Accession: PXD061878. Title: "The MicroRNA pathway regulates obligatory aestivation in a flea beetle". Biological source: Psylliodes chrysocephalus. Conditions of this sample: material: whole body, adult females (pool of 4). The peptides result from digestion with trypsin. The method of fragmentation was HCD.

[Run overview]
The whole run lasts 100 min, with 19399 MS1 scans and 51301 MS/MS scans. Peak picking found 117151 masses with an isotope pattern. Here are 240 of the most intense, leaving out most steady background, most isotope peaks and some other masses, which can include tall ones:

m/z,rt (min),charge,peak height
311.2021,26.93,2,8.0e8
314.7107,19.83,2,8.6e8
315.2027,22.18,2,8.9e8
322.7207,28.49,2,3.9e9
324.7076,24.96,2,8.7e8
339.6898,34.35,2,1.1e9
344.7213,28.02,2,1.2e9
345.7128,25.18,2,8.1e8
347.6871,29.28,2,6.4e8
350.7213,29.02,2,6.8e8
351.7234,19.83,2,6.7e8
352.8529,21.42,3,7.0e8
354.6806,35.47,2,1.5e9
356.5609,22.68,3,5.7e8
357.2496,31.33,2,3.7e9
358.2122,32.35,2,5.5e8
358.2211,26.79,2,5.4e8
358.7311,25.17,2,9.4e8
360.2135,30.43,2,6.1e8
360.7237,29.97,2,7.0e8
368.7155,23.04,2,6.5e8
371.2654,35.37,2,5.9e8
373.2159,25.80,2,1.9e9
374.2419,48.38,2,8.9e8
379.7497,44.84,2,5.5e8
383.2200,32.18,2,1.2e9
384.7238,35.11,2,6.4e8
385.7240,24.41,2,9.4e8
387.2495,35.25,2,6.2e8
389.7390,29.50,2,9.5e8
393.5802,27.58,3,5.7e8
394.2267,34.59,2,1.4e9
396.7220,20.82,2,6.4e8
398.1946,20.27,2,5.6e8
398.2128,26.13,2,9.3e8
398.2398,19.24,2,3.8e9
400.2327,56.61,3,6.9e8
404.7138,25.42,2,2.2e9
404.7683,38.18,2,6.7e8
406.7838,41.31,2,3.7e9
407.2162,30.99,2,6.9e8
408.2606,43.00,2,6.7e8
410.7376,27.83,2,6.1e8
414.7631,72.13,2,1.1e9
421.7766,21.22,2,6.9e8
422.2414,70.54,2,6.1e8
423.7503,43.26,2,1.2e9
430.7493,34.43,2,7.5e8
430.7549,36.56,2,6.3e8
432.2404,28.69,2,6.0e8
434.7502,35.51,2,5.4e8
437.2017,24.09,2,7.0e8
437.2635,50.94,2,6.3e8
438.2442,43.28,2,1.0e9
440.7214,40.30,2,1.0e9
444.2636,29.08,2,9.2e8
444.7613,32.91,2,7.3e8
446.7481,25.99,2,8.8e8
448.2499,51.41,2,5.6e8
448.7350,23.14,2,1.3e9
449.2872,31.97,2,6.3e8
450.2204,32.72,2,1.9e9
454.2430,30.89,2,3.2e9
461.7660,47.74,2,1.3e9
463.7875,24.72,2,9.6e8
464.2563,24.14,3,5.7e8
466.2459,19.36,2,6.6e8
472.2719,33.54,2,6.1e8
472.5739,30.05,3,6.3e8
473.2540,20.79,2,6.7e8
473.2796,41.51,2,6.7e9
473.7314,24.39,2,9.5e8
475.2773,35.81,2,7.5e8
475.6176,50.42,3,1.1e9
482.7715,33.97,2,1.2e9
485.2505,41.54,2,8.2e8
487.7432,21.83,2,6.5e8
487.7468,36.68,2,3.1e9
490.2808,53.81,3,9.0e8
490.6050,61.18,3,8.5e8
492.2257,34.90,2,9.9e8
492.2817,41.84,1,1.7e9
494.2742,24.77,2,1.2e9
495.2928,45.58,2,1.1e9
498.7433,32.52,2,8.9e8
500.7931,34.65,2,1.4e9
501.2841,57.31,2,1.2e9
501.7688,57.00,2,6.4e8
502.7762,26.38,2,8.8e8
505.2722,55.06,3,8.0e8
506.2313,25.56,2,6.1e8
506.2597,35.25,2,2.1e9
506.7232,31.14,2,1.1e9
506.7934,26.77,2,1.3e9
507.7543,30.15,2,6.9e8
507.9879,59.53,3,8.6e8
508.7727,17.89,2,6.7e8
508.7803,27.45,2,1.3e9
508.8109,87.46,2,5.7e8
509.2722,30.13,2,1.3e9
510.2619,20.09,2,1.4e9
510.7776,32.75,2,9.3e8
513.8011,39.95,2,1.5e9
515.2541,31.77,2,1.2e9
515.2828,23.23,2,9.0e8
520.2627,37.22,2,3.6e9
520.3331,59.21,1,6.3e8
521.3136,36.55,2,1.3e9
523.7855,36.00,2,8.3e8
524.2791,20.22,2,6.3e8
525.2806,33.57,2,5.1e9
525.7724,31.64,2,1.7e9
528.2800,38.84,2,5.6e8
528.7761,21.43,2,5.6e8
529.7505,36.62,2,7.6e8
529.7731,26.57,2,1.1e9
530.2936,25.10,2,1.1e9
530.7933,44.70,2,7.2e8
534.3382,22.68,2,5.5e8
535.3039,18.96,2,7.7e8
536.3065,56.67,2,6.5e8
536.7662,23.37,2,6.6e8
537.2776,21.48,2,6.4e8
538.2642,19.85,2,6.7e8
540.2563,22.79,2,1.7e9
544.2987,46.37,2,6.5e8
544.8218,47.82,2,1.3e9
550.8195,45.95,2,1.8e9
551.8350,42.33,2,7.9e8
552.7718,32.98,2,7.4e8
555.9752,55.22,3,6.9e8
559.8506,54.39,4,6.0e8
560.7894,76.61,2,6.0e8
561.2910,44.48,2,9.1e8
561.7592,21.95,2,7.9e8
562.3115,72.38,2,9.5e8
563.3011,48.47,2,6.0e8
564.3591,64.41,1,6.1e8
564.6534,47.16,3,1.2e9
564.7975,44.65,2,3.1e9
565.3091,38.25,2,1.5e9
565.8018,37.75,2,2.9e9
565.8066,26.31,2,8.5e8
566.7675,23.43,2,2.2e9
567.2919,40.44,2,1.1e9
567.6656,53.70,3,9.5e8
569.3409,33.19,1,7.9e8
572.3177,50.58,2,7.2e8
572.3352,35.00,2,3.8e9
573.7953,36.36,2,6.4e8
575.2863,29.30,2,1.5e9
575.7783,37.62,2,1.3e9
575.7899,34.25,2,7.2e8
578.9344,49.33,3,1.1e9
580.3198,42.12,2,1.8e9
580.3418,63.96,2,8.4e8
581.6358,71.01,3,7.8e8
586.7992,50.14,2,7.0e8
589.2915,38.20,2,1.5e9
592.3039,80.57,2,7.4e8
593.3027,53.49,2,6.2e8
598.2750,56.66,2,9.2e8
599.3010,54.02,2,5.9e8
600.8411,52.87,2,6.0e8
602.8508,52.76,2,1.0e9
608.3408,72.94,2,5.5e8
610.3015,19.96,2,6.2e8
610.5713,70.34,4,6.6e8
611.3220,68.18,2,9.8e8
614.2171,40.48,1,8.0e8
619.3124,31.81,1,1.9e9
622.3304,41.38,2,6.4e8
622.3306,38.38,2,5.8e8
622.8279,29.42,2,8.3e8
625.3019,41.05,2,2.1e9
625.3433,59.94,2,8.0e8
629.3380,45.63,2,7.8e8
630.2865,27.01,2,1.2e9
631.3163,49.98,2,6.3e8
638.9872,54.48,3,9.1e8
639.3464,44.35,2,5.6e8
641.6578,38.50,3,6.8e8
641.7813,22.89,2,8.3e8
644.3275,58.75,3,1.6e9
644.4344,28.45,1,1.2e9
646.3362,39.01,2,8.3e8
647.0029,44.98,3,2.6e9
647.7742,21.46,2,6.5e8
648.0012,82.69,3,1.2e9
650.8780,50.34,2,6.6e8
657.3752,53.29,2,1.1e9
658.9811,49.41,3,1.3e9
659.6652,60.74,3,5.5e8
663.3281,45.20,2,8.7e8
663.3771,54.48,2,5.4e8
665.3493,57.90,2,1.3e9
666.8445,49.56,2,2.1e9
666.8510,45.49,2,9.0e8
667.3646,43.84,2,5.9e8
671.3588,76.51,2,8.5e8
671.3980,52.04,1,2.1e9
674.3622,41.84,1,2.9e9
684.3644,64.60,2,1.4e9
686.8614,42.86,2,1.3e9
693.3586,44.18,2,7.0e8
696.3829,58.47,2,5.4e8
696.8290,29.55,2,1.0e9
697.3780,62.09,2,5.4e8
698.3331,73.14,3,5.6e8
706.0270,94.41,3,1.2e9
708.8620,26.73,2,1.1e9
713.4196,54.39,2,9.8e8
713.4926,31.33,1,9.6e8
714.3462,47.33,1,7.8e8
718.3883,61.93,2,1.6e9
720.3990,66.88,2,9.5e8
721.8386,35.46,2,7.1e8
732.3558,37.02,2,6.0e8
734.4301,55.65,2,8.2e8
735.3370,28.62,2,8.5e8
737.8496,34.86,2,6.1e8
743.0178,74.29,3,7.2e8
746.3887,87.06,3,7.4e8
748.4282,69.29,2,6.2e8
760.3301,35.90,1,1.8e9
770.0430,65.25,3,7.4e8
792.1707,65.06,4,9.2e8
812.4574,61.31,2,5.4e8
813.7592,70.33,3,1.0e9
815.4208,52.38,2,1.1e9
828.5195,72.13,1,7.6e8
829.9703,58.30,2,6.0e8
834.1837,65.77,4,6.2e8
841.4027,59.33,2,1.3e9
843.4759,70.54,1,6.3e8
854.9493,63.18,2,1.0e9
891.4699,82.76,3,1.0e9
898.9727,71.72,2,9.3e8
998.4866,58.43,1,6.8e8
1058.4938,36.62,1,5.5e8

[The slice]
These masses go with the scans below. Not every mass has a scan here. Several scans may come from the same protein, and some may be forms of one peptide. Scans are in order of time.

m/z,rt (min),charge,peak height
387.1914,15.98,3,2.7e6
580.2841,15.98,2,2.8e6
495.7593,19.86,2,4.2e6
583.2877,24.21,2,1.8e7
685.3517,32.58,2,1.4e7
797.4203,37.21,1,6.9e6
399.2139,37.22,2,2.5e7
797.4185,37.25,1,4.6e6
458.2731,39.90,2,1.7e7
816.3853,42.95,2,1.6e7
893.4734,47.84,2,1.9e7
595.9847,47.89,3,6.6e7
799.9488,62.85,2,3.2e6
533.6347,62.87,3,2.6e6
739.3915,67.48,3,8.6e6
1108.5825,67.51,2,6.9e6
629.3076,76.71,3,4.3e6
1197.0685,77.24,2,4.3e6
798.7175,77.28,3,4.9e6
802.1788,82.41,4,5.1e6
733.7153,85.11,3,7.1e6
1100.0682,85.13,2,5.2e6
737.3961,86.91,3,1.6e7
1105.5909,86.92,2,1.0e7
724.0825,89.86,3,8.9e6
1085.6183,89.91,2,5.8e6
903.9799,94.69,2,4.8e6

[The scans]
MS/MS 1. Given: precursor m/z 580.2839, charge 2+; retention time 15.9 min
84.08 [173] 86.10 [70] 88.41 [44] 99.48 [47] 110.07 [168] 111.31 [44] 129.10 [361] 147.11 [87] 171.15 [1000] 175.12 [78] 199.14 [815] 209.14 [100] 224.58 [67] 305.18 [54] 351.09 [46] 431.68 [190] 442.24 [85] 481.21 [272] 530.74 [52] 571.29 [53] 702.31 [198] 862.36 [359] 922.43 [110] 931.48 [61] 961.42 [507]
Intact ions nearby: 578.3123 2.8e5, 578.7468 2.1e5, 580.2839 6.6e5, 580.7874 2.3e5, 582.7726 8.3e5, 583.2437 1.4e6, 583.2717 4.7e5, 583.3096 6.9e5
Sequence: VVVC[+57.0215]MEHSAK 99%
Source protein: Succinyl-CoA:3-ketoacid-coenzyme A transferase (PSYICH_LOCUS3813, A0A9P0G913)
Interpreted peaks: Imm-K-NH3 at 84.08; Imm-H at 110.07; y(1)-H2O+ at 129.10; y(1)+ at 147.11; a(2)+ at 171.15; b(2)+ at 199.14; y(3)+ at 305.18; y(7)++ at 431.68; y(4)+ at 442.24; y(8)++ at 481.21; y(9)++ at 530.74; y(5)+ at 571.29; y(6)+ at 702.31; y(7)+ at 862.36; y(8)+ at 961.42

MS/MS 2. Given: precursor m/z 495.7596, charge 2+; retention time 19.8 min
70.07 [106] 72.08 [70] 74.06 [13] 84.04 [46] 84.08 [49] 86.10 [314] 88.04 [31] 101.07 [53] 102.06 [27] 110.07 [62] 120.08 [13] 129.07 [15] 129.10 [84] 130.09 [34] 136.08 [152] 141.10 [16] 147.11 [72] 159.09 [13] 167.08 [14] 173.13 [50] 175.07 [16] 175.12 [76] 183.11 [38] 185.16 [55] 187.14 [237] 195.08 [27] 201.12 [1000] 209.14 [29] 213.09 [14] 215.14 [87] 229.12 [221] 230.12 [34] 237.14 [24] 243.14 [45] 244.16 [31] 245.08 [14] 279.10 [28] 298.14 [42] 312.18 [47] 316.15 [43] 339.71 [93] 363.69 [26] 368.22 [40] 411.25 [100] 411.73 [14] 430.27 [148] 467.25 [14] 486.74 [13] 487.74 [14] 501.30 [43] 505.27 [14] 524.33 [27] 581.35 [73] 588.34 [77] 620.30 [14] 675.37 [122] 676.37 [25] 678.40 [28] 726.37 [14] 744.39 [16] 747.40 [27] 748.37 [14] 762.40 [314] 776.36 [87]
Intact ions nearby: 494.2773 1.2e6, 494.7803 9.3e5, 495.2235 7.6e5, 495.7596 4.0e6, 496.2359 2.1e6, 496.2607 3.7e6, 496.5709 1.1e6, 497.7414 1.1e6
Sequence: DLSSSAPSVK 99%
Source protein: Transmembrane protein 256 homolog (PSYICH_LOCUS3408, A0A9P0CHF2)
Interpreted peaks: Imm-P at 70.07; Imm-V at 72.08; Imm-K-NH3 at 84.08; Imm-L/I at 86.10; a(1)+ at 88.04; y(1)-H2O+ at 129.10; y(1)-NH3+ at 130.09; y(1)+ at 147.11; int(SS) at 175.07; a(2)+ at 201.12; b(2)+ at 229.12; b(3)-H2O+ at 298.14; b(3)+ at 316.15; y(4)+ at 430.27; y(5)+ at 501.30; y(6)+ at 588.34; y(7)+ at 675.37; y(8)-H2O+ at 744.39; y(8)+ at 762.40
Likely also present: QEYDESGPGIVHR (3+), giving y(1)+ at 175.12; y(2)+ at 312.18; y(3)+ at 411.25; y(4)+ at 524.33; y(5)+ at 581.35; y(6)+ at 678.40

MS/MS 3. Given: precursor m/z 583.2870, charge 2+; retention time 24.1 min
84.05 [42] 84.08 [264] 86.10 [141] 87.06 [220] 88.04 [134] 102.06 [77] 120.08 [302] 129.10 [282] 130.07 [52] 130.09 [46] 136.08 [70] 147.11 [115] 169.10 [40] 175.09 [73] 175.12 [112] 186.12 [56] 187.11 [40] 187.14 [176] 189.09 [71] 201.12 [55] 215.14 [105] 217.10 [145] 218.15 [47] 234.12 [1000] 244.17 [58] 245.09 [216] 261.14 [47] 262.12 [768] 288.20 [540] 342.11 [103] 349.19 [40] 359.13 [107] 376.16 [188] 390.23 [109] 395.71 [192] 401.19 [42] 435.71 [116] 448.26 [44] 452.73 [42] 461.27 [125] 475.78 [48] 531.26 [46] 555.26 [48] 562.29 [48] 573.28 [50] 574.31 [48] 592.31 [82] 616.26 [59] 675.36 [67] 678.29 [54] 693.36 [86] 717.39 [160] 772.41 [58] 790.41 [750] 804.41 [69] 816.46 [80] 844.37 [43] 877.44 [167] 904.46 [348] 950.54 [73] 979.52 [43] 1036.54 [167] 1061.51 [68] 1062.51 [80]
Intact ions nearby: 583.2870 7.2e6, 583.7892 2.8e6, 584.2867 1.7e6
Sequence: NFNPTMATAAK 99%
Source protein: Succinyl-CoA:3-ketoacid-coenzyme A transferase (PSYICH_LOCUS3813, A0A9P0G913)
Interpreted peaks: Imm-K-NH3 at 84.08; a(1)+ at 87.06; Imm-F at 120.08; y(1)-H2O+ at 129.10; y(1)-NH3+ at 130.09; y(1)+ at 147.11; y(2)-NH3+ at 201.12; y(2)+ at 218.15; a(2)+ at 234.12; b(2)-NH3+ at 245.09; b(2)+ at 262.12; b(3)-NH3+ at 359.13; b(3)+ at 376.16; y(4)+ at 390.23; y(8)++ at 395.71; int(PTMA) at 401.19; y(9)++ at 452.73; y(5)+ at 461.27; y(6)+ at 592.31; y(7)+ at 693.36; y(8)-H2O+ at 772.41; y(8)+ at 790.41; y(9)+ at 904.46
Likely also present: KGYVSINDIR (2+), giving y(1)+ at 175.12; b(2)+ at 186.12; y(2)+ at 288.20; b(3)+ at 349.19; b(4)+ at 448.26; y(6)+ at 717.39; y(7)+ at 816.46; b(8)+ at 877.44; y(8)+ at 979.52; y(9)+ at 1036.54

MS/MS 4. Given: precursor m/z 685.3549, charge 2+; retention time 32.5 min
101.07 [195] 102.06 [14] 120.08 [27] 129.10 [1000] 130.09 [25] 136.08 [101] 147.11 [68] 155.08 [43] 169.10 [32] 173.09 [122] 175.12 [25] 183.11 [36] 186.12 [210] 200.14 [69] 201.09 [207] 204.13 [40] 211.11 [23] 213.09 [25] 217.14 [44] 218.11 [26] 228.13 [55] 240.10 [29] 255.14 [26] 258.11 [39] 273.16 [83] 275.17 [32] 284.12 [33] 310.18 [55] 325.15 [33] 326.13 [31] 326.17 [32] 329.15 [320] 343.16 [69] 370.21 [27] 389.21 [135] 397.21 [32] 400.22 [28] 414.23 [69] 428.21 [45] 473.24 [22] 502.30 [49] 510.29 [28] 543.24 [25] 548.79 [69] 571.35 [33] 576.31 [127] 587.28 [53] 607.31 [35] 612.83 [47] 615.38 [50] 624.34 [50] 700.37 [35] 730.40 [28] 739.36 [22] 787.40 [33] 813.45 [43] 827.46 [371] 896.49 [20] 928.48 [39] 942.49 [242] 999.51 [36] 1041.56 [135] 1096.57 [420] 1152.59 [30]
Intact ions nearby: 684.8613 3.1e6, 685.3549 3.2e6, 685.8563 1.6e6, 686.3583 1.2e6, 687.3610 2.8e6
Sequence: AEQVDPDLINAGK 99%
Source protein: Succinyl-CoA:3-ketoacid-coenzyme A transferase (PSYICH_LOCUS3813, A0A9P0G913)
Interpreted peaks: Imm-Q at 101.07; Imm-E at 102.06; y(1)-H2O+ at 129.10; y(1)-NH3+ at 130.09; y(1)+ at 147.11; a(2)+ at 173.09; y(2)-H2O+ at 186.12; b(2)+ at 201.09; y(2)+ at 204.13; y(3)+ at 275.17; int(PDL) at 326.17; b(3)+ at 329.15; int(QVD) at 343.16; y(4)+ at 389.21; a(4)+ at 400.22; y(8)++ at 414.23; b(4)+ at 428.21; y(5)+ at 502.30; b(5)+ at 543.24; y(11)-H2O++ at 576.31; y(6)+ at 615.38; int(PDLINA) at 624.34; y(7)+ at 730.40; y(8)+ at 827.46; y(9)+ at 942.49; y(10)+ at 1041.56; y(11)-NH3+ at 1152.59

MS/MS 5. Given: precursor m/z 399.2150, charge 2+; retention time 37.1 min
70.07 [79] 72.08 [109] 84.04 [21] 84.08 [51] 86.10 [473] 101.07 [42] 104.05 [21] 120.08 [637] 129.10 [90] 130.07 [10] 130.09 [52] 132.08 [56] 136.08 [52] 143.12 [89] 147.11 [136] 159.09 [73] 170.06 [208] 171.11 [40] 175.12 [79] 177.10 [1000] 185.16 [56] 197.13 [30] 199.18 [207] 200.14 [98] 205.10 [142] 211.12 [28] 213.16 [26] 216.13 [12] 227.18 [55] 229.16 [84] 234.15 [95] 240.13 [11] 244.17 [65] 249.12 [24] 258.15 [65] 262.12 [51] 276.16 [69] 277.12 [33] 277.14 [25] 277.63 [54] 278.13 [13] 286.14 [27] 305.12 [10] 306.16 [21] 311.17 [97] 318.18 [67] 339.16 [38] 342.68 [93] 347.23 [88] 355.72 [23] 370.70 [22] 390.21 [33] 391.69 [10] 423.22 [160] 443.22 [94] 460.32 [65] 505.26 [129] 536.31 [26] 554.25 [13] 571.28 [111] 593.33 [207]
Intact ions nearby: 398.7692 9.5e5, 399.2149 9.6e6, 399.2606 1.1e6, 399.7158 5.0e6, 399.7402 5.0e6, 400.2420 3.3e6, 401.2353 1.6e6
Sequence: GFGIFEK 99%
Source protein: vitamin-K-epoxide reductase (warfarin-sensitive) (PSYICH_LOCUS10483, A0A9P0CV69)
Interpreted peaks: Imm-E-H2O at 84.04; Imm-K-NH3 at 84.08; Imm-L/I at 86.10; Imm-F at 120.08; y(1)-H2O+ at 129.10; y(1)-NH3+ at 130.09; int(GI-CO) at 143.12; y(1)+ at 147.11; int(GI) at 171.11; a(2)+ at 177.10; b(2)+ at 205.10; int(FE-CO) at 249.12; y(2)-H2O+ at 258.15; b(3)+ at 262.12; y(2)+ at 276.16; int(FE) at 277.12; int(FGI) at 318.18; y(6)++ at 370.70; parent-H2O++ at 390.21; y(3)+ at 423.22; y(4)+ at 536.31; y(5)+ at 593.33

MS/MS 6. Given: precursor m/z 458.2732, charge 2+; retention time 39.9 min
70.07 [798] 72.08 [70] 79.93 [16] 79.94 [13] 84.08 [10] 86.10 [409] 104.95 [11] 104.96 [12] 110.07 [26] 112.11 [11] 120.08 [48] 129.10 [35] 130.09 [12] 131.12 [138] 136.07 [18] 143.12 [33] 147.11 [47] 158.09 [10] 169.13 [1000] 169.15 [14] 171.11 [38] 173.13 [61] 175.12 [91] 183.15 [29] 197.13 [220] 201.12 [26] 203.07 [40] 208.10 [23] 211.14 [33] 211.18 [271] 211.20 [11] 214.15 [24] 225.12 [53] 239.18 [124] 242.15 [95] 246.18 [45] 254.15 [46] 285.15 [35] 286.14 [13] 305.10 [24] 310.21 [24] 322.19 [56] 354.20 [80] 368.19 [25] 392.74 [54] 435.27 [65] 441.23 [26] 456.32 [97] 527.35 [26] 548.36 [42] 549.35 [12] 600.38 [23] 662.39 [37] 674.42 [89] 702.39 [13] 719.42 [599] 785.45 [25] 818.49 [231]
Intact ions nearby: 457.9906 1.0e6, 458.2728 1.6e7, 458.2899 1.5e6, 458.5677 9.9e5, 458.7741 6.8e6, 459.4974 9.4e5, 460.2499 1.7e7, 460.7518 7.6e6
Sequence: PVGNLLFR 99%
Source protein: Succinyl-CoA:3-ketoacid-coenzyme A transferase (PSYICH_LOCUS3813, A0A9P0G913)
Interpreted peaks: Imm-P at 70.07; Imm-V at 72.08; Imm-L/I at 86.10; Imm-F at 120.08; y(1)-NH3+ at 158.09; a(2)+ at 169.13; y(1)+ at 175.12; b(2)+ at 197.13; b(3)+ at 254.15; int(GNL) at 285.15; y(2)+ at 322.19; b(4)+ at 368.19; y(3)+ at 435.27; y(4)+ at 548.36; y(5)+ at 662.39; y(6)-NH3+ at 702.39; y(6)+ at 719.42; y(7)+ at 818.49

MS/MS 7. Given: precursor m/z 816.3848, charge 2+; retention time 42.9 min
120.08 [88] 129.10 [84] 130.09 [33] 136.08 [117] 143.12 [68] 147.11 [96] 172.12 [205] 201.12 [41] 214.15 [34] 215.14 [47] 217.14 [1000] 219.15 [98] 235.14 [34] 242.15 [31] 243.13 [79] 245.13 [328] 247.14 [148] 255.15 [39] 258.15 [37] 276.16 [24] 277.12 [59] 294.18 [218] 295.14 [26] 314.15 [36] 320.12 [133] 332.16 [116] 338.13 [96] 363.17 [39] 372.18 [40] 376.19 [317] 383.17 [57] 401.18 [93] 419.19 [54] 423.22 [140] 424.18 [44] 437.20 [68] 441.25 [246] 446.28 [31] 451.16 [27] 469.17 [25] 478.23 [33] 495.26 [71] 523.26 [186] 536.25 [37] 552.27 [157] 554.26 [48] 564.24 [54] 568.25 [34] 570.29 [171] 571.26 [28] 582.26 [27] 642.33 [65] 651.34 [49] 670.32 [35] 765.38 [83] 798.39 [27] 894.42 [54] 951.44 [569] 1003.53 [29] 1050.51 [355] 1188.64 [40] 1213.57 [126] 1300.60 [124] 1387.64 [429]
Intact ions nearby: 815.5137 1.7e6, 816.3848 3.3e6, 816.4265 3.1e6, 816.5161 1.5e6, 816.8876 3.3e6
Sequence: MISSYVGENVEFEK 99%
Source protein: Succinyl-CoA:3-ketoacid-coenzyme A transferase (PSYICH_LOCUS3813, A0A9P0G913)
Interpreted peaks: Imm-F at 120.08; y(1)-H2O+ at 129.10; y(1)-NH3+ at 130.09; Imm-Y at 136.08; y(1)+ at 147.11; int(IS) at 201.12; a(2)+ at 217.14; b(2)+ at 245.13; y(2)-H2O+ at 258.15; y(2)+ at 276.16; int(EF) at 277.12; b(3)-H2O+ at 314.15; int(SSY-H2O) at 320.12; b(3)+ at 332.16; int(SSY) at 338.13; int(VEF) at 376.19; b(4)-H2O+ at 401.18; b(4)+ at 419.19; y(3)+ at 423.22; int(SSYV) at 437.20; y(4)+ at 552.27; a(5)+ at 554.26; b(5)-H2O+ at 564.24; b(5)+ at 582.26; y(6)+ at 765.38; y(7)+ at 894.42; y(8)+ at 951.44; y(9)+ at 1050.51; y(10)+ at 1213.57; y(11)+ at 1300.60; y(12)+ at 1387.64

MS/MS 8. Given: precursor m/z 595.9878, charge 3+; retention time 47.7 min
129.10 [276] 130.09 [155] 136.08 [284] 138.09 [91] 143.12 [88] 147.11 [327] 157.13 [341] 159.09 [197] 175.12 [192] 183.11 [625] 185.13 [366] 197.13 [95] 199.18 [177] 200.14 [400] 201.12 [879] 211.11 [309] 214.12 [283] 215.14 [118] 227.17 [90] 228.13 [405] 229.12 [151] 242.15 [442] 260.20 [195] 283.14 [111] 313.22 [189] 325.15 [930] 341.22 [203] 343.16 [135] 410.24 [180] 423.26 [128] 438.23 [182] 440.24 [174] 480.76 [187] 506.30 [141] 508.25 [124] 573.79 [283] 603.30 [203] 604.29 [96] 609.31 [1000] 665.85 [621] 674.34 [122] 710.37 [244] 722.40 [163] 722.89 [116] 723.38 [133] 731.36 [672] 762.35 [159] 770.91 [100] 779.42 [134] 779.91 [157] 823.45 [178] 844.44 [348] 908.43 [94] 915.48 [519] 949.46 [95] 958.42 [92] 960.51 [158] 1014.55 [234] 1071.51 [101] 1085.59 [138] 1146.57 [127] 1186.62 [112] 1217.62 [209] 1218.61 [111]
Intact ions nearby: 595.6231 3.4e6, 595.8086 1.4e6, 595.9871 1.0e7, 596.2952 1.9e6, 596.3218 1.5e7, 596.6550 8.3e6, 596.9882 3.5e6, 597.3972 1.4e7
Sequence: IAGVMGATAVALGAYGAHR 99%
Source protein: Transmembrane protein 256 homolog (PSYICH_LOCUS3408, A0A9P0CHF2)
Interpreted peaks: Imm-Y at 136.08; a(2)+ at 157.13; y(1)+ at 175.12; b(2)+ at 185.13; int(AGV) at 228.13; b(3)+ at 242.15; a(4)+ at 313.22; b(4)+ at 341.22; y(4)+ at 440.24; y(5)+ at 603.30; y(6)+ at 674.34; y(15)++ at 723.38; y(7)+ at 731.36; y(8)+ at 844.44; y(9)+ at 915.48; y(10)+ at 1014.55; y(11)+ at 1085.59

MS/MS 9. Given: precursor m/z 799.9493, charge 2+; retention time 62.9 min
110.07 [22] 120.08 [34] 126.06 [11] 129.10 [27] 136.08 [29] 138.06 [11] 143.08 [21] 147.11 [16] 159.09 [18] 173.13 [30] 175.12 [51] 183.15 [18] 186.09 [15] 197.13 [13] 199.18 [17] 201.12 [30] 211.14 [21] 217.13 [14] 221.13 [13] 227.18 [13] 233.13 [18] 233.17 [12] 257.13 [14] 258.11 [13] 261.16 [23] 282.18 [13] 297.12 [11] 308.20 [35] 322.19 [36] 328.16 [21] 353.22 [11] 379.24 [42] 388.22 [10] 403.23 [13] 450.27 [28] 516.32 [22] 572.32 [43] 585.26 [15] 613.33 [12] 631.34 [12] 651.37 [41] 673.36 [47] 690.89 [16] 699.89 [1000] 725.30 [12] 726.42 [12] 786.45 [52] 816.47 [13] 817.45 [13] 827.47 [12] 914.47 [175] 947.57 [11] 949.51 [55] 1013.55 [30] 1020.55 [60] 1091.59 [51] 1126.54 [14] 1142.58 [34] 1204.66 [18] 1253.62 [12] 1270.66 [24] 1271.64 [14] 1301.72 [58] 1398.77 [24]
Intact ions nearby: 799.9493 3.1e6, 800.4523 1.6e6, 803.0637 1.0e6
Sequence: SIPPLAAYLTPQATR 99%
Source protein: RRM domain-containing protein (PSYICH_LOCUS4505, A0A9P0GAQ9)
Interpreted peaks: Imm-Y at 136.08; a(2)+ at 173.13; y(1)+ at 175.12; int(IP-CO) at 183.15; b(2)+ at 201.12; int(IP) at 211.14; int(PLA) at 282.18; int(IPP) at 308.20; int(PLAA) at 353.22; int(PPLA) at 379.24; int(PPLAA) at 450.27; y(5)+ at 572.32; int(PPLAAY) at 613.33; y(12)++ at 651.37; y(6)+ at 673.36; y(13)-H2O++ at 690.89; y(13)++ at 699.89; y(7)+ at 786.45; y(8)+ at 949.51; y(9)+ at 1020.55; y(10)+ at 1091.59; y(11)+ at 1204.66; y(12)+ at 1301.72; y(13)+ at 1398.77
Likely also present: AAGQQEVPWDILDR (2+), giving b(2)+ at 143.08; b(4)+ at 328.16; y(3)+ at 403.23; y(4)+ at 516.32; b(6)+ at 585.26; y(5)+ at 631.34; y(7)+ at 914.47; y(8)+ at 1013.55; y(9)+ at 1142.58

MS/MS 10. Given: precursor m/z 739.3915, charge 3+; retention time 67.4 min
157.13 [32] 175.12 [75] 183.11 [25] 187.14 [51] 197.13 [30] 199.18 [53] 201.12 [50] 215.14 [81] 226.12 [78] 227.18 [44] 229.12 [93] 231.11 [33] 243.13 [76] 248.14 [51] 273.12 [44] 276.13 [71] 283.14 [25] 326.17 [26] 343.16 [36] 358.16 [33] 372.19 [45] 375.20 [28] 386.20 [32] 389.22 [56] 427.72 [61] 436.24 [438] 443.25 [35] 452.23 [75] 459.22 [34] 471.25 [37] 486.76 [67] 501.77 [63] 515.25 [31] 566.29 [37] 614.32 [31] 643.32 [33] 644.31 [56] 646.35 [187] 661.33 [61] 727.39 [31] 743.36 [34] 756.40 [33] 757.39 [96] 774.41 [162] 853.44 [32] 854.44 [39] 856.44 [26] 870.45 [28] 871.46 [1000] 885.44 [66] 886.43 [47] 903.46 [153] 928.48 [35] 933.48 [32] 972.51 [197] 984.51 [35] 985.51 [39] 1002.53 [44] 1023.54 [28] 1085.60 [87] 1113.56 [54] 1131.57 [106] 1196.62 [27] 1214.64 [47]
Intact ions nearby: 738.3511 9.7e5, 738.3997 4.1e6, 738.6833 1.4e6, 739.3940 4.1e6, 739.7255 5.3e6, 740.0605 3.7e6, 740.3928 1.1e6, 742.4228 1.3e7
Sequence: QFLSGQLEVELTPQGTLAER 99%
Source protein: Succinyl-CoA:3-ketoacid-coenzyme A transferase (PSYICH_LOCUS3813, A0A9P0G913)
Interpreted peaks: y(1)+ at 175.12; int(LS-H2O) at 183.11; int(LT-CO) at 187.14; int(LT-H2O) at 197.13; int(LS) at 201.12; int(LT) at 215.14; int(PQ) at 226.12; int(EV) at 229.12; int(LE) at 243.13; a(2)+ at 248.14; int(SGQ) at 273.12; b(2)+ at 276.13; int(PQG) at 283.14; int(EVE) at 358.16; b(3)-NH3+ at 372.19; y(3)+ at 375.20; int(LSGQ) at 386.20; b(3)+ at 389.22; y(8)-NH3++ at 427.72; y(8)++ at 436.24; b(4)-NH3+ at 459.22; int(LEVE) at 471.25; y(9)++ at 486.76; b(6)-H2O+ at 643.32; b(6)-NH3+ at 644.31; y(6)+ at 646.35; b(6)+ at 661.33; b(7)-H2O+ at 756.40; b(7)-NH3+ at 757.39; b(7)+ at 774.41; y(8)-NH3+ at 854.44; y(8)+ at 871.46; b(8)-H2O+ at 885.44; b(8)-NH3+ at 886.43; b(8)+ at 903.46; y(9)+ at 972.51; b(9)-H2O+ at 984.51; b(9)-NH3+ at 985.51; b(9)+ at 1002.53; y(10)+ at 1085.60; b(10)-H2O+ at 1113.56; b(10)+ at 1131.57; y(11)-H2O+ at 1196.62; y(11)+ at 1214.64

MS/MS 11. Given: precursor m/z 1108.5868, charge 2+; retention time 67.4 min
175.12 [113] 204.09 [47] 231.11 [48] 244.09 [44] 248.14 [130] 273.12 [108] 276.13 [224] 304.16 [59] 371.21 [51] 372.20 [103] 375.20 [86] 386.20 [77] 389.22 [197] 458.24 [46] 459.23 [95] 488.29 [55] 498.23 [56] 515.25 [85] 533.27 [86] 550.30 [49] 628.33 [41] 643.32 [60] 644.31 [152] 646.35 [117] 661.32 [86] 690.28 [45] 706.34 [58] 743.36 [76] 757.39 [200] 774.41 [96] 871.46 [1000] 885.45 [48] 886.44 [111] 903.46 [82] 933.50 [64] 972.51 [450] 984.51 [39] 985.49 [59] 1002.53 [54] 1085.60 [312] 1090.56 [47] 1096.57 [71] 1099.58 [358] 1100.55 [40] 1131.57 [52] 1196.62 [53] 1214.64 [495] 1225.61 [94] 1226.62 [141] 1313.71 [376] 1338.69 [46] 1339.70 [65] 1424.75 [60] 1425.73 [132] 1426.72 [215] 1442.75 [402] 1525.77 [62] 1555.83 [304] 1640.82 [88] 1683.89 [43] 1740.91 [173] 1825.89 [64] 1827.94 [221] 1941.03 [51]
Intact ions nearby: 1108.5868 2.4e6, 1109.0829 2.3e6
Same neutral mass as scan 10, in a different charge state and at about the same time. The peaks in common include scan 10's b(10)+, y(1)+, y(3)+, y(6)+, y(8)+, y(9)+, y(10)+ and y(11)+.
Sequence: QFLSGQLEVELTPQGTLAER 99%
Source protein: Succinyl-CoA:3-ketoacid-coenzyme A transferase (PSYICH_LOCUS3813, A0A9P0G913)
Interpreted peaks: y(1)+ at 175.12; a(2)+ at 248.14; int(SGQ) at 273.12; b(2)+ at 276.13; y(2)+ at 304.16; b(3)-H2O+ at 371.21; b(3)-NH3+ at 372.20; y(3)+ at 375.20; int(LSGQ) at 386.20; b(3)+ at 389.22; b(4)-H2O+ at 458.24; b(4)-NH3+ at 459.23; y(4)+ at 488.29; b(5)+ at 533.27; b(6)-H2O+ at 643.32; b(6)-NH3+ at 644.31; y(6)+ at 646.35; b(7)-NH3+ at 757.39; b(7)+ at 774.41; y(8)+ at 871.46; b(8)-H2O+ at 885.45; b(8)-NH3+ at 886.44; b(8)+ at 903.46; y(9)+ at 972.51; b(9)-H2O+ at 984.51; b(9)-NH3+ at 985.49; b(9)+ at 1002.53; y(10)+ at 1085.60; parent-H2O++ at 1099.58; b(10)+ at 1131.57; y(11)-H2O+ at 1196.62; y(11)+ at 1214.64; y(12)+ at 1313.71; b(13)-H2O+ at 1424.75; b(13)-NH3+ at 1425.73; b(13)-NH3+ M+1 at 1426.72; b(13)+ at 1442.75; y(14)+ at 1555.83; y(15)+ at 1683.89; y(16)+ at 1740.91; y(17)+ at 1827.94; y(18)+ at 1941.03

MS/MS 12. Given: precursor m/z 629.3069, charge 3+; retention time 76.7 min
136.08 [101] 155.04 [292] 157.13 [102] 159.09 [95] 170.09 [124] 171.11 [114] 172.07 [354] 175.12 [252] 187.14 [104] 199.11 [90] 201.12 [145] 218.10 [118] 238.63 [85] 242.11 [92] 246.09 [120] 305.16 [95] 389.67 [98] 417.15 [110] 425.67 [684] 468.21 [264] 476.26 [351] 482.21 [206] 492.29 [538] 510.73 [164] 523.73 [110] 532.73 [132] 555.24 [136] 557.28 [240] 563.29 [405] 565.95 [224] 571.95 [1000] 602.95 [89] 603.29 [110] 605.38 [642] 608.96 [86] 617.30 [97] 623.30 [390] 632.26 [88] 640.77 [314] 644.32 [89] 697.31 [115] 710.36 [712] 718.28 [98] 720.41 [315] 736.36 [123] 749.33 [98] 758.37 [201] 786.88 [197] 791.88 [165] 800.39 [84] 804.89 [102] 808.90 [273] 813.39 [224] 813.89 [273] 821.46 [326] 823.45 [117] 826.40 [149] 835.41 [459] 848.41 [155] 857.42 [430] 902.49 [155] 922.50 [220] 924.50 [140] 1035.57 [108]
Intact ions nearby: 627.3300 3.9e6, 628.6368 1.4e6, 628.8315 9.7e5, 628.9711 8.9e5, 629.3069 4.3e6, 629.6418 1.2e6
Sequence: NMTQQDLETLFSPFGR isolated at M+2 99%
Source protein: RRM domain-containing protein (PSYICH_LOCUS4505, A0A9P0GAQ9)
Interpreted peaks: y(1)+ at 175.12; a(2)+ at 218.10; y(4)++ at 238.63; b(2)+ at 246.09; y(4)+ at 476.26; y(5)+ at 563.29; y(6)+ at 710.36; b(6)+ at 718.28; y(7)+ at 823.45; y(8)+ at 924.50

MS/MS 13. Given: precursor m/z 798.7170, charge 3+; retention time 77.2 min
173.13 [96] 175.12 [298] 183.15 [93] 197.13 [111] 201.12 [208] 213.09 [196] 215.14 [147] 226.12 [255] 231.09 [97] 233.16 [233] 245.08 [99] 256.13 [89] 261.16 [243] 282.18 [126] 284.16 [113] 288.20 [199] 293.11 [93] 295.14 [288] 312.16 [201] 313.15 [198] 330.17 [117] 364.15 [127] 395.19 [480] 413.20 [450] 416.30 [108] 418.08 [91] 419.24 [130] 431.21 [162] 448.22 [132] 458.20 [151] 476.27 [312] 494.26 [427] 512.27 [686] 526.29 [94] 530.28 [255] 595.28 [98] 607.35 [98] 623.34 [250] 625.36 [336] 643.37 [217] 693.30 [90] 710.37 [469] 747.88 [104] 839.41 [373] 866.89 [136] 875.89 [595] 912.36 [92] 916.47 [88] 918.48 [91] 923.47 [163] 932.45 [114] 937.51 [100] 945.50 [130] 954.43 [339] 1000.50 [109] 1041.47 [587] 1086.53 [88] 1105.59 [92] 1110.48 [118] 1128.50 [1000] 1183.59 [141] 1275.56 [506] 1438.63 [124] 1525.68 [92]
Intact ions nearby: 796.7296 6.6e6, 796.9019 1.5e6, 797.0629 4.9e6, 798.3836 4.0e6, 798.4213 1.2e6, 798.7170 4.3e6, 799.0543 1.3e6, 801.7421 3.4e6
Sequence: ETVTVIPGASYFSSDESFGMIR isolated at M+1 99%
Source protein: Succinyl-CoA:3-ketoacid-coenzyme A transferase (PSYICH_LOCUS3813, A0A9P0G913)
Interpreted peaks: int(TV-CO) at 173.13; y(1)+ at 175.12; int(TV) at 201.12; b(2)-H2O+ at 213.09; int(PGA) at 226.12; b(2)+ at 231.09; int(DE) at 245.08; y(2)+ at 288.20; b(3)-H2O+ at 312.16; int(PGAS) at 313.15; b(3)+ at 330.17; int(ESF) at 364.15; b(4)-H2O+ at 413.20; y(3)+ at 419.24; b(4)+ at 431.21; b(5)-H2O+ at 512.27; b(5)+ at 530.28; b(6)-H2O+ at 625.36; b(6)+ at 643.37; y(6)+ at 710.37; y(7)+ at 839.41; y(16)-H2O++ at 866.89; y(16)++ at 875.89; b(10)-H2O+ at 937.51; y(8)+ at 954.43; y(9)+ at 1041.47; y(10)-H2O+ at 1110.48; y(10)+ at 1128.50; y(11)+ at 1275.56; y(12)+ at 1438.63

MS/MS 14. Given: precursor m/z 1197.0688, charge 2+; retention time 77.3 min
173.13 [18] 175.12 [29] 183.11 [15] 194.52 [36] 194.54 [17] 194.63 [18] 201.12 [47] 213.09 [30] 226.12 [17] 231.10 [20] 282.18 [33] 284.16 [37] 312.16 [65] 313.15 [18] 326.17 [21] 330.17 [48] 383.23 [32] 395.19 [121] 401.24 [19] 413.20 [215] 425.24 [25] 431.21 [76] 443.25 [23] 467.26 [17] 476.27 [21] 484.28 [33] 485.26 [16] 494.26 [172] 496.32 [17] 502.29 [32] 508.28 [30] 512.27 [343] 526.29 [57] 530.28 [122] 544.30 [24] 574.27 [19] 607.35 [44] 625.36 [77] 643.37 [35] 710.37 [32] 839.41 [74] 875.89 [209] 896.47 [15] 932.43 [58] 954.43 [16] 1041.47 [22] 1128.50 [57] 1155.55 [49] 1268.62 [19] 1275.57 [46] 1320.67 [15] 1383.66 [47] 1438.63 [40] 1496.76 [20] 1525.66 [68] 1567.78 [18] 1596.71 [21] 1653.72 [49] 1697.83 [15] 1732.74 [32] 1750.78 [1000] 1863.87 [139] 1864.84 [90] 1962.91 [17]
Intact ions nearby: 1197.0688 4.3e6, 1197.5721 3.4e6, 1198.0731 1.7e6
Sequence: ETVTVIPGASYFSSDESFGMIR 99%
Source protein: Succinyl-CoA:3-ketoacid-coenzyme A transferase (PSYICH_LOCUS3813, A0A9P0G913)
Interpreted peaks: int(TV-CO) at 173.13; y(1)+ at 175.12; int(TV-H2O) at 183.11; int(TV) at 201.12; b(2)-H2O+ at 213.09; int(PGA) at 226.12; b(2)+ at 231.10; b(3)-H2O+ at 312.16; int(PGAS) at 313.15; b(3)+ at 330.17; int(TVTV) at 401.24; b(4)-H2O+ at 413.20; b(4)+ at 431.21; y(4)+ at 476.27; a(5)+ at 502.29; b(5)-H2O+ at 512.27; b(5)+ at 530.28; b(6)-H2O+ at 625.36; b(6)+ at 643.37; y(6)+ at 710.37; y(7)+ at 839.41; y(16)++ at 875.89; y(17)++ at 932.43; y(8)+ at 954.43; y(9)+ at 1041.47; y(10)+ at 1128.50; y(11)+ at 1275.57; y(12)+ at 1438.63; y(13)+ at 1525.66; y(14)+ at 1596.71; y(15)+ at 1653.72; y(16)+ at 1750.78; y(17)+ at 1863.87; y(18)+ at 1962.91

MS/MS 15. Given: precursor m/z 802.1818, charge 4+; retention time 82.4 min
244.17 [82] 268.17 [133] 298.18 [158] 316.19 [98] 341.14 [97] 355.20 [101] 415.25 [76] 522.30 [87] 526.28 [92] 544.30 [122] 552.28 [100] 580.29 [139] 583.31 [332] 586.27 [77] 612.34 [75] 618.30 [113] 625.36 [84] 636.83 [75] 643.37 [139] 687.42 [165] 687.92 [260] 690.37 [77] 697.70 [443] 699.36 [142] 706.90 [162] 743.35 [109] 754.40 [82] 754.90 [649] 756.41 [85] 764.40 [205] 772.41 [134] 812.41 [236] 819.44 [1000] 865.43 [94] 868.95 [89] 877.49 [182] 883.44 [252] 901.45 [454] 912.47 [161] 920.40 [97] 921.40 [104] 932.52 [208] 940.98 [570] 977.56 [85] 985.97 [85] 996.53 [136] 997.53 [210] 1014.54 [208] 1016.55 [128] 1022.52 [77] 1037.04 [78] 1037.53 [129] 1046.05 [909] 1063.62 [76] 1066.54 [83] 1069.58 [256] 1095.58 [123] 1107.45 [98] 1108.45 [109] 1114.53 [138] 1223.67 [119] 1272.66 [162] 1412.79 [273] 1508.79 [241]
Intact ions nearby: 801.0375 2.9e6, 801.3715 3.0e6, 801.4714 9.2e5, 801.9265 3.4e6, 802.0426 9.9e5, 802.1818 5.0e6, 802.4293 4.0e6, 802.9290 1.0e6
Sequence: TTIVEVEEIVPLGSIDPDQVHLPGIYVDR isolated at M+2 99%
Source protein: Succinyl-CoA:3-ketoacid-coenzyme A transferase (PSYICH_LOCUS3813, A0A9P0G913)
Interpreted peaks: int(PLG) at 268.17; b(3)-H2O+ at 298.18; b(3)+ at 316.19; int(PDQ) at 341.14; int(PLGS) at 355.20; b(4)+ at 415.25; b(5)-H2O+ at 526.28; b(5)+ at 544.30; y(4)+ at 552.28; int(PLGSID) at 583.31; b(6)-H2O+ at 625.36; b(6)+ at 643.37; y(19)+++ at 697.70; b(7)-H2O+ at 754.40; y(13)++ at 754.90; b(7)+ at 772.41; y(14)++ at 812.41; y(7)+ at 819.44; y(15)++ at 868.95; b(8)-H2O+ at 883.44; b(8)+ at 901.45; y(16)++ at 912.47; y(8)+ at 932.52; y(17)++ at 940.98; b(9)-H2O+ at 996.53; y(18)++ at 997.53; b(9)+ at 1014.54; y(19)-H2O++ at 1037.04; y(19)-NH3++ at 1037.53; y(19)++ at 1046.05; y(9)+ at 1069.58; y(20)++ at 1095.58; y(23)-NH3++ at 1272.66; y(13)+ at 1508.79

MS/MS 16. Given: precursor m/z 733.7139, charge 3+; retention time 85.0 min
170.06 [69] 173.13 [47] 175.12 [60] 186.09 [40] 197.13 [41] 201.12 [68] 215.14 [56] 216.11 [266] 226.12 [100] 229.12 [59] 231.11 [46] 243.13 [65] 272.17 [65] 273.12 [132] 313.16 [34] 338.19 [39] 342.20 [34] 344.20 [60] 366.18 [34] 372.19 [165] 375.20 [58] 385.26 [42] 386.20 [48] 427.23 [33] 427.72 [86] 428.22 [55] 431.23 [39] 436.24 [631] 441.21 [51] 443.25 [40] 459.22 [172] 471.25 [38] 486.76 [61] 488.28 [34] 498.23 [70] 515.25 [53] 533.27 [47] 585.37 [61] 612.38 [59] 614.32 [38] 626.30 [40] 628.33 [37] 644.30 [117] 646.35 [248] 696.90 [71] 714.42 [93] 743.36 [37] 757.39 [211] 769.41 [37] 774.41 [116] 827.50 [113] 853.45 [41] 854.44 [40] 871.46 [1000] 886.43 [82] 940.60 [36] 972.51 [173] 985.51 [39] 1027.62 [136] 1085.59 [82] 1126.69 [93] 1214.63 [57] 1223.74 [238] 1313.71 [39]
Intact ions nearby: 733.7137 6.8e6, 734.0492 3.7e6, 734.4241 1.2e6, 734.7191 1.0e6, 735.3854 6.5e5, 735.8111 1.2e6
Relative to scan 10, the neutral mass is about 17.03 Da lighter. The peaks in common include scan 10's y(3)+, y(6)+, y(8)+, y(8)++, y(9)+, y(9)++, y(10)+ and y(11)+. Moved by the same mass: scan 10's b(3)+ to 372.19, b(6)+ to 644.30, b(7)+ to 757.39, b(8)+ to 886.43, b(9)+ to 985.51.
Sequence: [-17.0265]-QFLSGQLEVELTPQGTLAER 99%
Source protein: Succinyl-CoA:3-ketoacid-coenzyme A transferase (PSYICH_LOCUS3813, A0A9P0G913)
Interpreted peaks: int(LS-CO) at 173.13; y(1)+ at 175.12; int(GQ) at 186.09; int(LT-H2O) at 197.13; int(LS) at 201.12; int(LT) at 215.14; int(PQ) at 226.12; int(EV) at 229.12; a(2)+ at 231.11; int(LE) at 243.13; int(SGQ) at 273.12; int(LEV) at 342.20; a(3)+ at 344.20; b(3)+ at 372.19; y(3)+ at 375.20; int(LSGQ) at 386.20; y(8)-H2O++ at 427.23; y(8)-NH3++ at 427.72; a(4)+ at 431.23; y(8)++ at 436.24; b(4)-H2O+ at 441.21; int(VELT) at 443.25; b(4)+ at 459.22; int(LEVE) at 471.25; y(9)++ at 486.76; y(4)+ at 488.28; b(5)-H2O+ at 498.23; b(6)-H2O+ at 626.30; b(6)+ at 644.30; y(6)+ at 646.35; b(7)+ at 757.39; y(14)-H2O++ at 769.41; y(7)+ at 774.41; y(8)-H2O+ at 853.45; y(8)-NH3+ at 854.44; y(8)+ at 871.46; b(8)+ at 886.43; y(9)+ at 972.51; b(9)+ at 985.51; y(10)+ at 1085.59; y(11)+ at 1214.63; y(12)+ at 1313.71

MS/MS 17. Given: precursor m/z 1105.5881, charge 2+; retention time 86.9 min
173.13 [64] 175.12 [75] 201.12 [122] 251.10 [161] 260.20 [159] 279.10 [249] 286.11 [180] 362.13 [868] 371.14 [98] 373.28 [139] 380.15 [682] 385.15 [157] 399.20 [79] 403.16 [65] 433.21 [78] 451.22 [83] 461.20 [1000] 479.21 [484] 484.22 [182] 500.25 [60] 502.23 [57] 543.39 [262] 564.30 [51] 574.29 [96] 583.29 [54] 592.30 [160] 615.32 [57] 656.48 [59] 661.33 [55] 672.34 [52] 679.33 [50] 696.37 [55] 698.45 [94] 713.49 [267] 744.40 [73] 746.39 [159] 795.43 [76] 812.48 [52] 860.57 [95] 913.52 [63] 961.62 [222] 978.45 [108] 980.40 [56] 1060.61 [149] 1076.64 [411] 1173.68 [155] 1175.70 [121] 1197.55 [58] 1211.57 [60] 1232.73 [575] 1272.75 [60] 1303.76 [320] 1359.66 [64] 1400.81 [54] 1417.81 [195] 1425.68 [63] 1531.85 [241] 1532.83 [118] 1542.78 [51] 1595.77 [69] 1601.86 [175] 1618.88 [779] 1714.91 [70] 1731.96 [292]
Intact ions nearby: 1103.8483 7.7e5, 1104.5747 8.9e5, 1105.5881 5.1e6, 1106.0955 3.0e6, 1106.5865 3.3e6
Sequence: DYTVISNNAGVDTFGLGLLLK 99%
Source protein: Succinyl-CoA:3-ketoacid-coenzyme A transferase (PSYICH_LOCUS3813, A0A9P0G913)
Interpreted peaks: int(TV-CO) at 173.13; int(TV) at 201.12; a(2)+ at 251.10; y(2)+ at 260.20; b(2)+ at 279.10; b(3)-H2O+ at 362.13; y(3)+ at 373.28; b(3)+ at 380.15; a(4)+ at 451.22; b(4)-H2O+ at 461.20; b(4)+ at 479.21; y(5)+ at 543.39; a(5)+ at 564.30; b(5)-H2O+ at 574.29; b(5)+ at 592.30; y(6)+ at 656.48; b(6)-H2O+ at 661.33; b(6)+ at 679.33; y(7)+ at 713.49; y(8)+ at 860.57; y(9)+ at 961.62; b(9)+ at 978.45; y(10)+ at 1076.64; y(11)+ at 1175.70; y(12)+ at 1232.73; y(13)+ at 1303.76; y(14)+ at 1417.81; y(15)+ at 1531.85; y(16)-NH3+ at 1601.86; y(16)+ at 1618.88; y(17)+ at 1731.96

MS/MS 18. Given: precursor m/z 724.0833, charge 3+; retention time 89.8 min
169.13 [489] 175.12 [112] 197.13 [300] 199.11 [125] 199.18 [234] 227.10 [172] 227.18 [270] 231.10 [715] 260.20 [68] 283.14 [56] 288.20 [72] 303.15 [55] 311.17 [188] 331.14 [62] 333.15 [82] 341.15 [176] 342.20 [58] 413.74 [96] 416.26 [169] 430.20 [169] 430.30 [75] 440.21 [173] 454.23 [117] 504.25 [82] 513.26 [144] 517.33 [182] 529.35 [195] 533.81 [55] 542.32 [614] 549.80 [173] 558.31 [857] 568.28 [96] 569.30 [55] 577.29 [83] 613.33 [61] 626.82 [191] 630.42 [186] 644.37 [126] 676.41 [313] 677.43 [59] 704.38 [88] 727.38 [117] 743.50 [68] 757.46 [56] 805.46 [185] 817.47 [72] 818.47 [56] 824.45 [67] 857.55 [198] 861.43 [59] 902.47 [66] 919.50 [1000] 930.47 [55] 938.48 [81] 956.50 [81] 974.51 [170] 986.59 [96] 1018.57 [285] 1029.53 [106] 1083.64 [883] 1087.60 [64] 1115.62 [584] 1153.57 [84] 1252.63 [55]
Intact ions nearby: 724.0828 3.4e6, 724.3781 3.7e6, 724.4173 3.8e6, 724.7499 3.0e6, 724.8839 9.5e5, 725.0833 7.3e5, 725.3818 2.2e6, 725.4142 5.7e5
Sequence: LLVGGFGLC[+57.0215]GIPENLISGLLK 99%
Source protein: Succinyl-CoA:3-ketoacid-coenzyme A transferase (PSYICH_LOCUS3813, A0A9P0G913)
Interpreted peaks: a(2)+ at 199.18; b(2)+ at 227.18; y(2)+ at 260.20; int(GLC[+57.0215]) at 331.14; int(PEN) at 341.15; y(4)+ at 430.30; int(IPEN) at 454.23; y(5)+ at 517.33; y(10)-NH3++ at 533.81; y(10)++ at 542.32; y(6)+ at 630.42; b(7)+ at 644.37; y(7)+ at 743.50; b(8)+ at 757.46; y(8)+ at 857.55; b(10)-H2O+ at 956.50; b(10)+ at 974.51; y(9)+ at 986.59; y(10)+ at 1083.64; b(11)+ at 1087.60

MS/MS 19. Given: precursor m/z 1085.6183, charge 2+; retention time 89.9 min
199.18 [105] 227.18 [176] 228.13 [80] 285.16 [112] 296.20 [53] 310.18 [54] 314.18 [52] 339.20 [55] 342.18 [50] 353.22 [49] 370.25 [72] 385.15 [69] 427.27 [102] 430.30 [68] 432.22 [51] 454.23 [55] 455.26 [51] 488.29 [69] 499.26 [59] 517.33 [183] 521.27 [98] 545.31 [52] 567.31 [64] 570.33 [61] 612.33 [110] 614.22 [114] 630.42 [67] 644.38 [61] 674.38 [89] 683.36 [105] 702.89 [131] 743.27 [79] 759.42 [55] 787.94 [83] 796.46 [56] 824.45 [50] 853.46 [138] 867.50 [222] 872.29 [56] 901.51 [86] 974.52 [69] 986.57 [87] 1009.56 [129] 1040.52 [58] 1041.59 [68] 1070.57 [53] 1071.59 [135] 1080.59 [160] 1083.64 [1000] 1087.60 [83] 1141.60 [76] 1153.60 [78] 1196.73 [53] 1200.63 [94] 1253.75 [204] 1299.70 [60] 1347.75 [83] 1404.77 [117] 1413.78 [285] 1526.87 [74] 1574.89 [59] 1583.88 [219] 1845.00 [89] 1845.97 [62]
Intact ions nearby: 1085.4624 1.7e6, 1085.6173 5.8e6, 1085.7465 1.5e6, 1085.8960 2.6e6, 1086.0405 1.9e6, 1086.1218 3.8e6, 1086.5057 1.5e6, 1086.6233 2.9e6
The same neutral mass as scan 18, at another charge and at about the same time. Recurring here: that scan's b(2)+, b(7)+, b(10)+, b(11)+, y(4)+, y(5)+, y(6)+ and y(10)+.
Sequence: LLVGGFGLC[+57.0215]GIPENLISGLLK 99%
Source protein: Succinyl-CoA:3-ketoacid-coenzyme A transferase (PSYICH_LOCUS3813, A0A9P0G913)
Interpreted peaks: a(2)+ at 199.18; b(2)+ at 227.18; int(NL) at 228.13; y(4)+ at 430.30; int(IPEN) at 454.23; y(5)+ at 517.33; int(PENLI) at 567.31; y(6)+ at 630.42; b(7)+ at 644.38; b(10)+ at 974.52; y(10)+ at 1083.64; b(11)+ at 1087.60; y(11)+ at 1196.73; y(12)+ at 1253.75; y(13)+ at 1413.78; y(14)+ at 1526.87; y(15)+ at 1583.88; y(18)+ at 1845.00

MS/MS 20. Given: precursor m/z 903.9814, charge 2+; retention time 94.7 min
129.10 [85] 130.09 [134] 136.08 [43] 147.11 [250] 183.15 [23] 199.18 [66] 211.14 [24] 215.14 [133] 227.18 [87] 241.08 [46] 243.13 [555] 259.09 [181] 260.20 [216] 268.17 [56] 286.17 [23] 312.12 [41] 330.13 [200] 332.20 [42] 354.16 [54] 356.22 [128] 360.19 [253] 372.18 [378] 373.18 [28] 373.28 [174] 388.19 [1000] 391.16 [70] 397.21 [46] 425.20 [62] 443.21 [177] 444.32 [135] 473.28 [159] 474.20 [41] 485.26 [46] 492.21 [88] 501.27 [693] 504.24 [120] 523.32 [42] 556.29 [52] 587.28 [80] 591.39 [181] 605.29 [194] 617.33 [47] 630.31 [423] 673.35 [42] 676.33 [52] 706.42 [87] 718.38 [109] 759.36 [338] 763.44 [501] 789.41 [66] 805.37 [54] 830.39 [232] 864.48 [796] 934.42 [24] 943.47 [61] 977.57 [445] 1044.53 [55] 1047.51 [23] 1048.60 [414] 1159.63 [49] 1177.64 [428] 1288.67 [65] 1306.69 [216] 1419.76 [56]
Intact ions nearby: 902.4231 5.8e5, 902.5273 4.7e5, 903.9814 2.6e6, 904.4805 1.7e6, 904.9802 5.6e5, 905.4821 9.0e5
Sequence: [-17.0265]-QYILEEAITGDFALIK 99%
Source protein: Succinyl-CoA:3-ketoacid-coenzyme A transferase (PSYICH_LOCUS3813, A0A9P0G913)
Interpreted peaks: y(1)-H2O+ at 129.10; y(1)-NH3+ at 130.09; Imm-Y at 136.08; y(1)+ at 147.11; int(IL-CO) at 199.18; int(IT) at 215.14; int(IL) at 227.18; int(EE-H2O) at 241.08; int(LE) at 243.13; int(EE) at 259.09; y(2)+ at 260.20; int(AIT-H2O) at 268.17; int(AIT) at 286.17; int(EEA-H2O) at 312.12; int(EEA) at 330.13; int(FAL) at 332.20; int(LEE-H2O) at 354.16; int(ILE) at 356.22; a(3)+ at 360.19; int(LEE) at 372.18; y(3)+ at 373.28; b(3)+ at 388.19; int(GDFA) at 391.16; int(LEEA) at 443.21; y(4)+ at 444.32; a(4)+ at 473.28; int(ILEE) at 485.26; b(4)+ at 501.27; y(5)+ at 591.39; b(5)+ at 630.31; y(6)+ at 706.42; b(6)+ at 759.36; y(7)+ at 763.44; b(7)+ at 830.39; y(8)+ at 864.48; b(8)+ at 943.47; y(9)+ at 977.57; b(9)+ at 1044.53; y(10)+ at 1048.60; y(11)-H2O+ at 1159.63; y(11)+ at 1177.64; y(12)-H2O+ at 1288.67; y(12)+ at 1306.69; y(13)+ at 1419.76

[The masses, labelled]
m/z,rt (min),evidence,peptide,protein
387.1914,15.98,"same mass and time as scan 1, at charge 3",VVVC[+57.0215]MEHSAK,Succinyl-CoA:3-ketoacid-coenzyme A transferase (A0A9P0G913)
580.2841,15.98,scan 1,VVVC[+57.0215]MEHSAK,Succinyl-CoA:3-ketoacid-coenzyme A transferase (A0A9P0G913)
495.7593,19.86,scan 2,DLSSSAPSVK,Transmembrane protein 256 homolog (A0A9P0CHF2)
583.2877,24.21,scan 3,NFNPTMATAAK,Succinyl-CoA:3-ketoacid-coenzyme A transferase (A0A9P0G913)
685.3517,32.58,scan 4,AEQVDPDLINAGK,Succinyl-CoA:3-ketoacid-coenzyme A transferase (A0A9P0G913)
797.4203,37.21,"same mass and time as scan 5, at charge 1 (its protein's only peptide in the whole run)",GFGIFEK,vitamin-K-epoxide reductase (warfarin-sensitive) (A0A9P0CV69) (rests on one peptide)
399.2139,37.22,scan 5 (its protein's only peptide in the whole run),GFGIFEK,vitamin-K-epoxide reductase (warfarin-sensitive) (A0A9P0CV69) (rests on one peptide)
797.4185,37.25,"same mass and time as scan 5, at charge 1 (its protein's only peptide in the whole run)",GFGIFEK,vitamin-K-epoxide reductase (warfarin-sensitive) (A0A9P0CV69) (rests on one peptide)
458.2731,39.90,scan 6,PVGNLLFR,Succinyl-CoA:3-ketoacid-coenzyme A transferase (A0A9P0G913)
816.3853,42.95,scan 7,MISSYVGENVEFEK,Succinyl-CoA:3-ketoacid-coenzyme A transferase (A0A9P0G913)
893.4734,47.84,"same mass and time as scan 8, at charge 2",IAGVMGATAVALGAYGAHR,Transmembrane protein 256 homolog (A0A9P0CHF2)
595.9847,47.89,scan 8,IAGVMGATAVALGAYGAHR,Transmembrane protein 256 homolog (A0A9P0CHF2)
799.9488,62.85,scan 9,SIPPLAAYLTPQATR,RRM domain-containing protein (A0A9P0GAQ9)
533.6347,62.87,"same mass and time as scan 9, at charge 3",SIPPLAAYLTPQATR,RRM domain-containing protein (A0A9P0GAQ9)
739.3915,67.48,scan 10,QFLSGQLEVELTPQGTLAER,Succinyl-CoA:3-ketoacid-coenzyme A transferase (A0A9P0G913)
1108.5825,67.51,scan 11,QFLSGQLEVELTPQGTLAER,Succinyl-CoA:3-ketoacid-coenzyme A transferase (A0A9P0G913)
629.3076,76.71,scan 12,NMTQQDLETLFSPFGR isolated at M+2,RRM domain-containing protein (A0A9P0GAQ9)
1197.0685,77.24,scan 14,ETVTVIPGASYFSSDESFGMIR,Succinyl-CoA:3-ketoacid-coenzyme A transferase (A0A9P0G913)
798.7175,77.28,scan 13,ETVTVIPGASYFSSDESFGMIR isolated at M+1,Succinyl-CoA:3-ketoacid-coenzyme A transferase (A0A9P0G913)
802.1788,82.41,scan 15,TTIVEVEEIVPLGSIDPDQVHLPGIYVDR isolated at M+2,Succinyl-CoA:3-ketoacid-coenzyme A transferase (A0A9P0G913)
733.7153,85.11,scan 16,[-17.0265]-QFLSGQLEVELTPQGTLAER,Succinyl-CoA:3-ketoacid-coenzyme A transferase (A0A9P0G913)
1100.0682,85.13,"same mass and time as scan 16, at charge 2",[-17.0265]-QFLSGQLEVELTPQGTLAER,Succinyl-CoA:3-ketoacid-coenzyme A transferase (A0A9P0G913)
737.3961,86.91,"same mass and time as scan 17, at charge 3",DYTVISNNAGVDTFGLGLLLK,Succinyl-CoA:3-ketoacid-coenzyme A transferase (A0A9P0G913)
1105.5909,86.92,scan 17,DYTVISNNAGVDTFGLGLLLK,Succinyl-CoA:3-ketoacid-coenzyme A transferase (A0A9P0G913)
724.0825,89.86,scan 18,LLVGGFGLC[+57.0215]GIPENLISGLLK,Succinyl-CoA:3-ketoacid-coenzyme A transferase (A0A9P0G913)
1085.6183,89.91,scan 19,LLVGGFGLC[+57.0215]GIPENLISGLLK,Succinyl-CoA:3-ketoacid-coenzyme A transferase (A0A9P0G913)
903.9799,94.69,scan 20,[-17.0265]-QYILEEAITGDFALIK,Succinyl-CoA:3-ketoacid-coenzyme A transferase (A0A9P0G913)

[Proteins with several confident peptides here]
- Scans 1, 3, 4, 6, 7, 10, 11, 13, 14, 15, 16, 17, 18, 19 and 20: 11 peptides of Succinyl-CoA:3-ketoacid-coenzyme A transferase (PSYICH_LOCUS3813, A0A9P0G913). These scans cover residues 62-82, 87-107, 114-147, 199-214, 220-227, 232-271, 361-395 and 442-451 of its 527 residues.
- Scans 2 and 8: 2 peptides of Transmembrane protein 256 homolog (PSYICH_LOCUS3408, A0A9P0CHF2). These scans cover residues 29-38 and 59-77 of its 163 residues.
- Scans 9 and 12: 2 peptides of RRM domain-containing protein (PSYICH_LOCUS4505, A0A9P0GAQ9). These scans cover residues 158-173 and 248-262 of its 383 residues.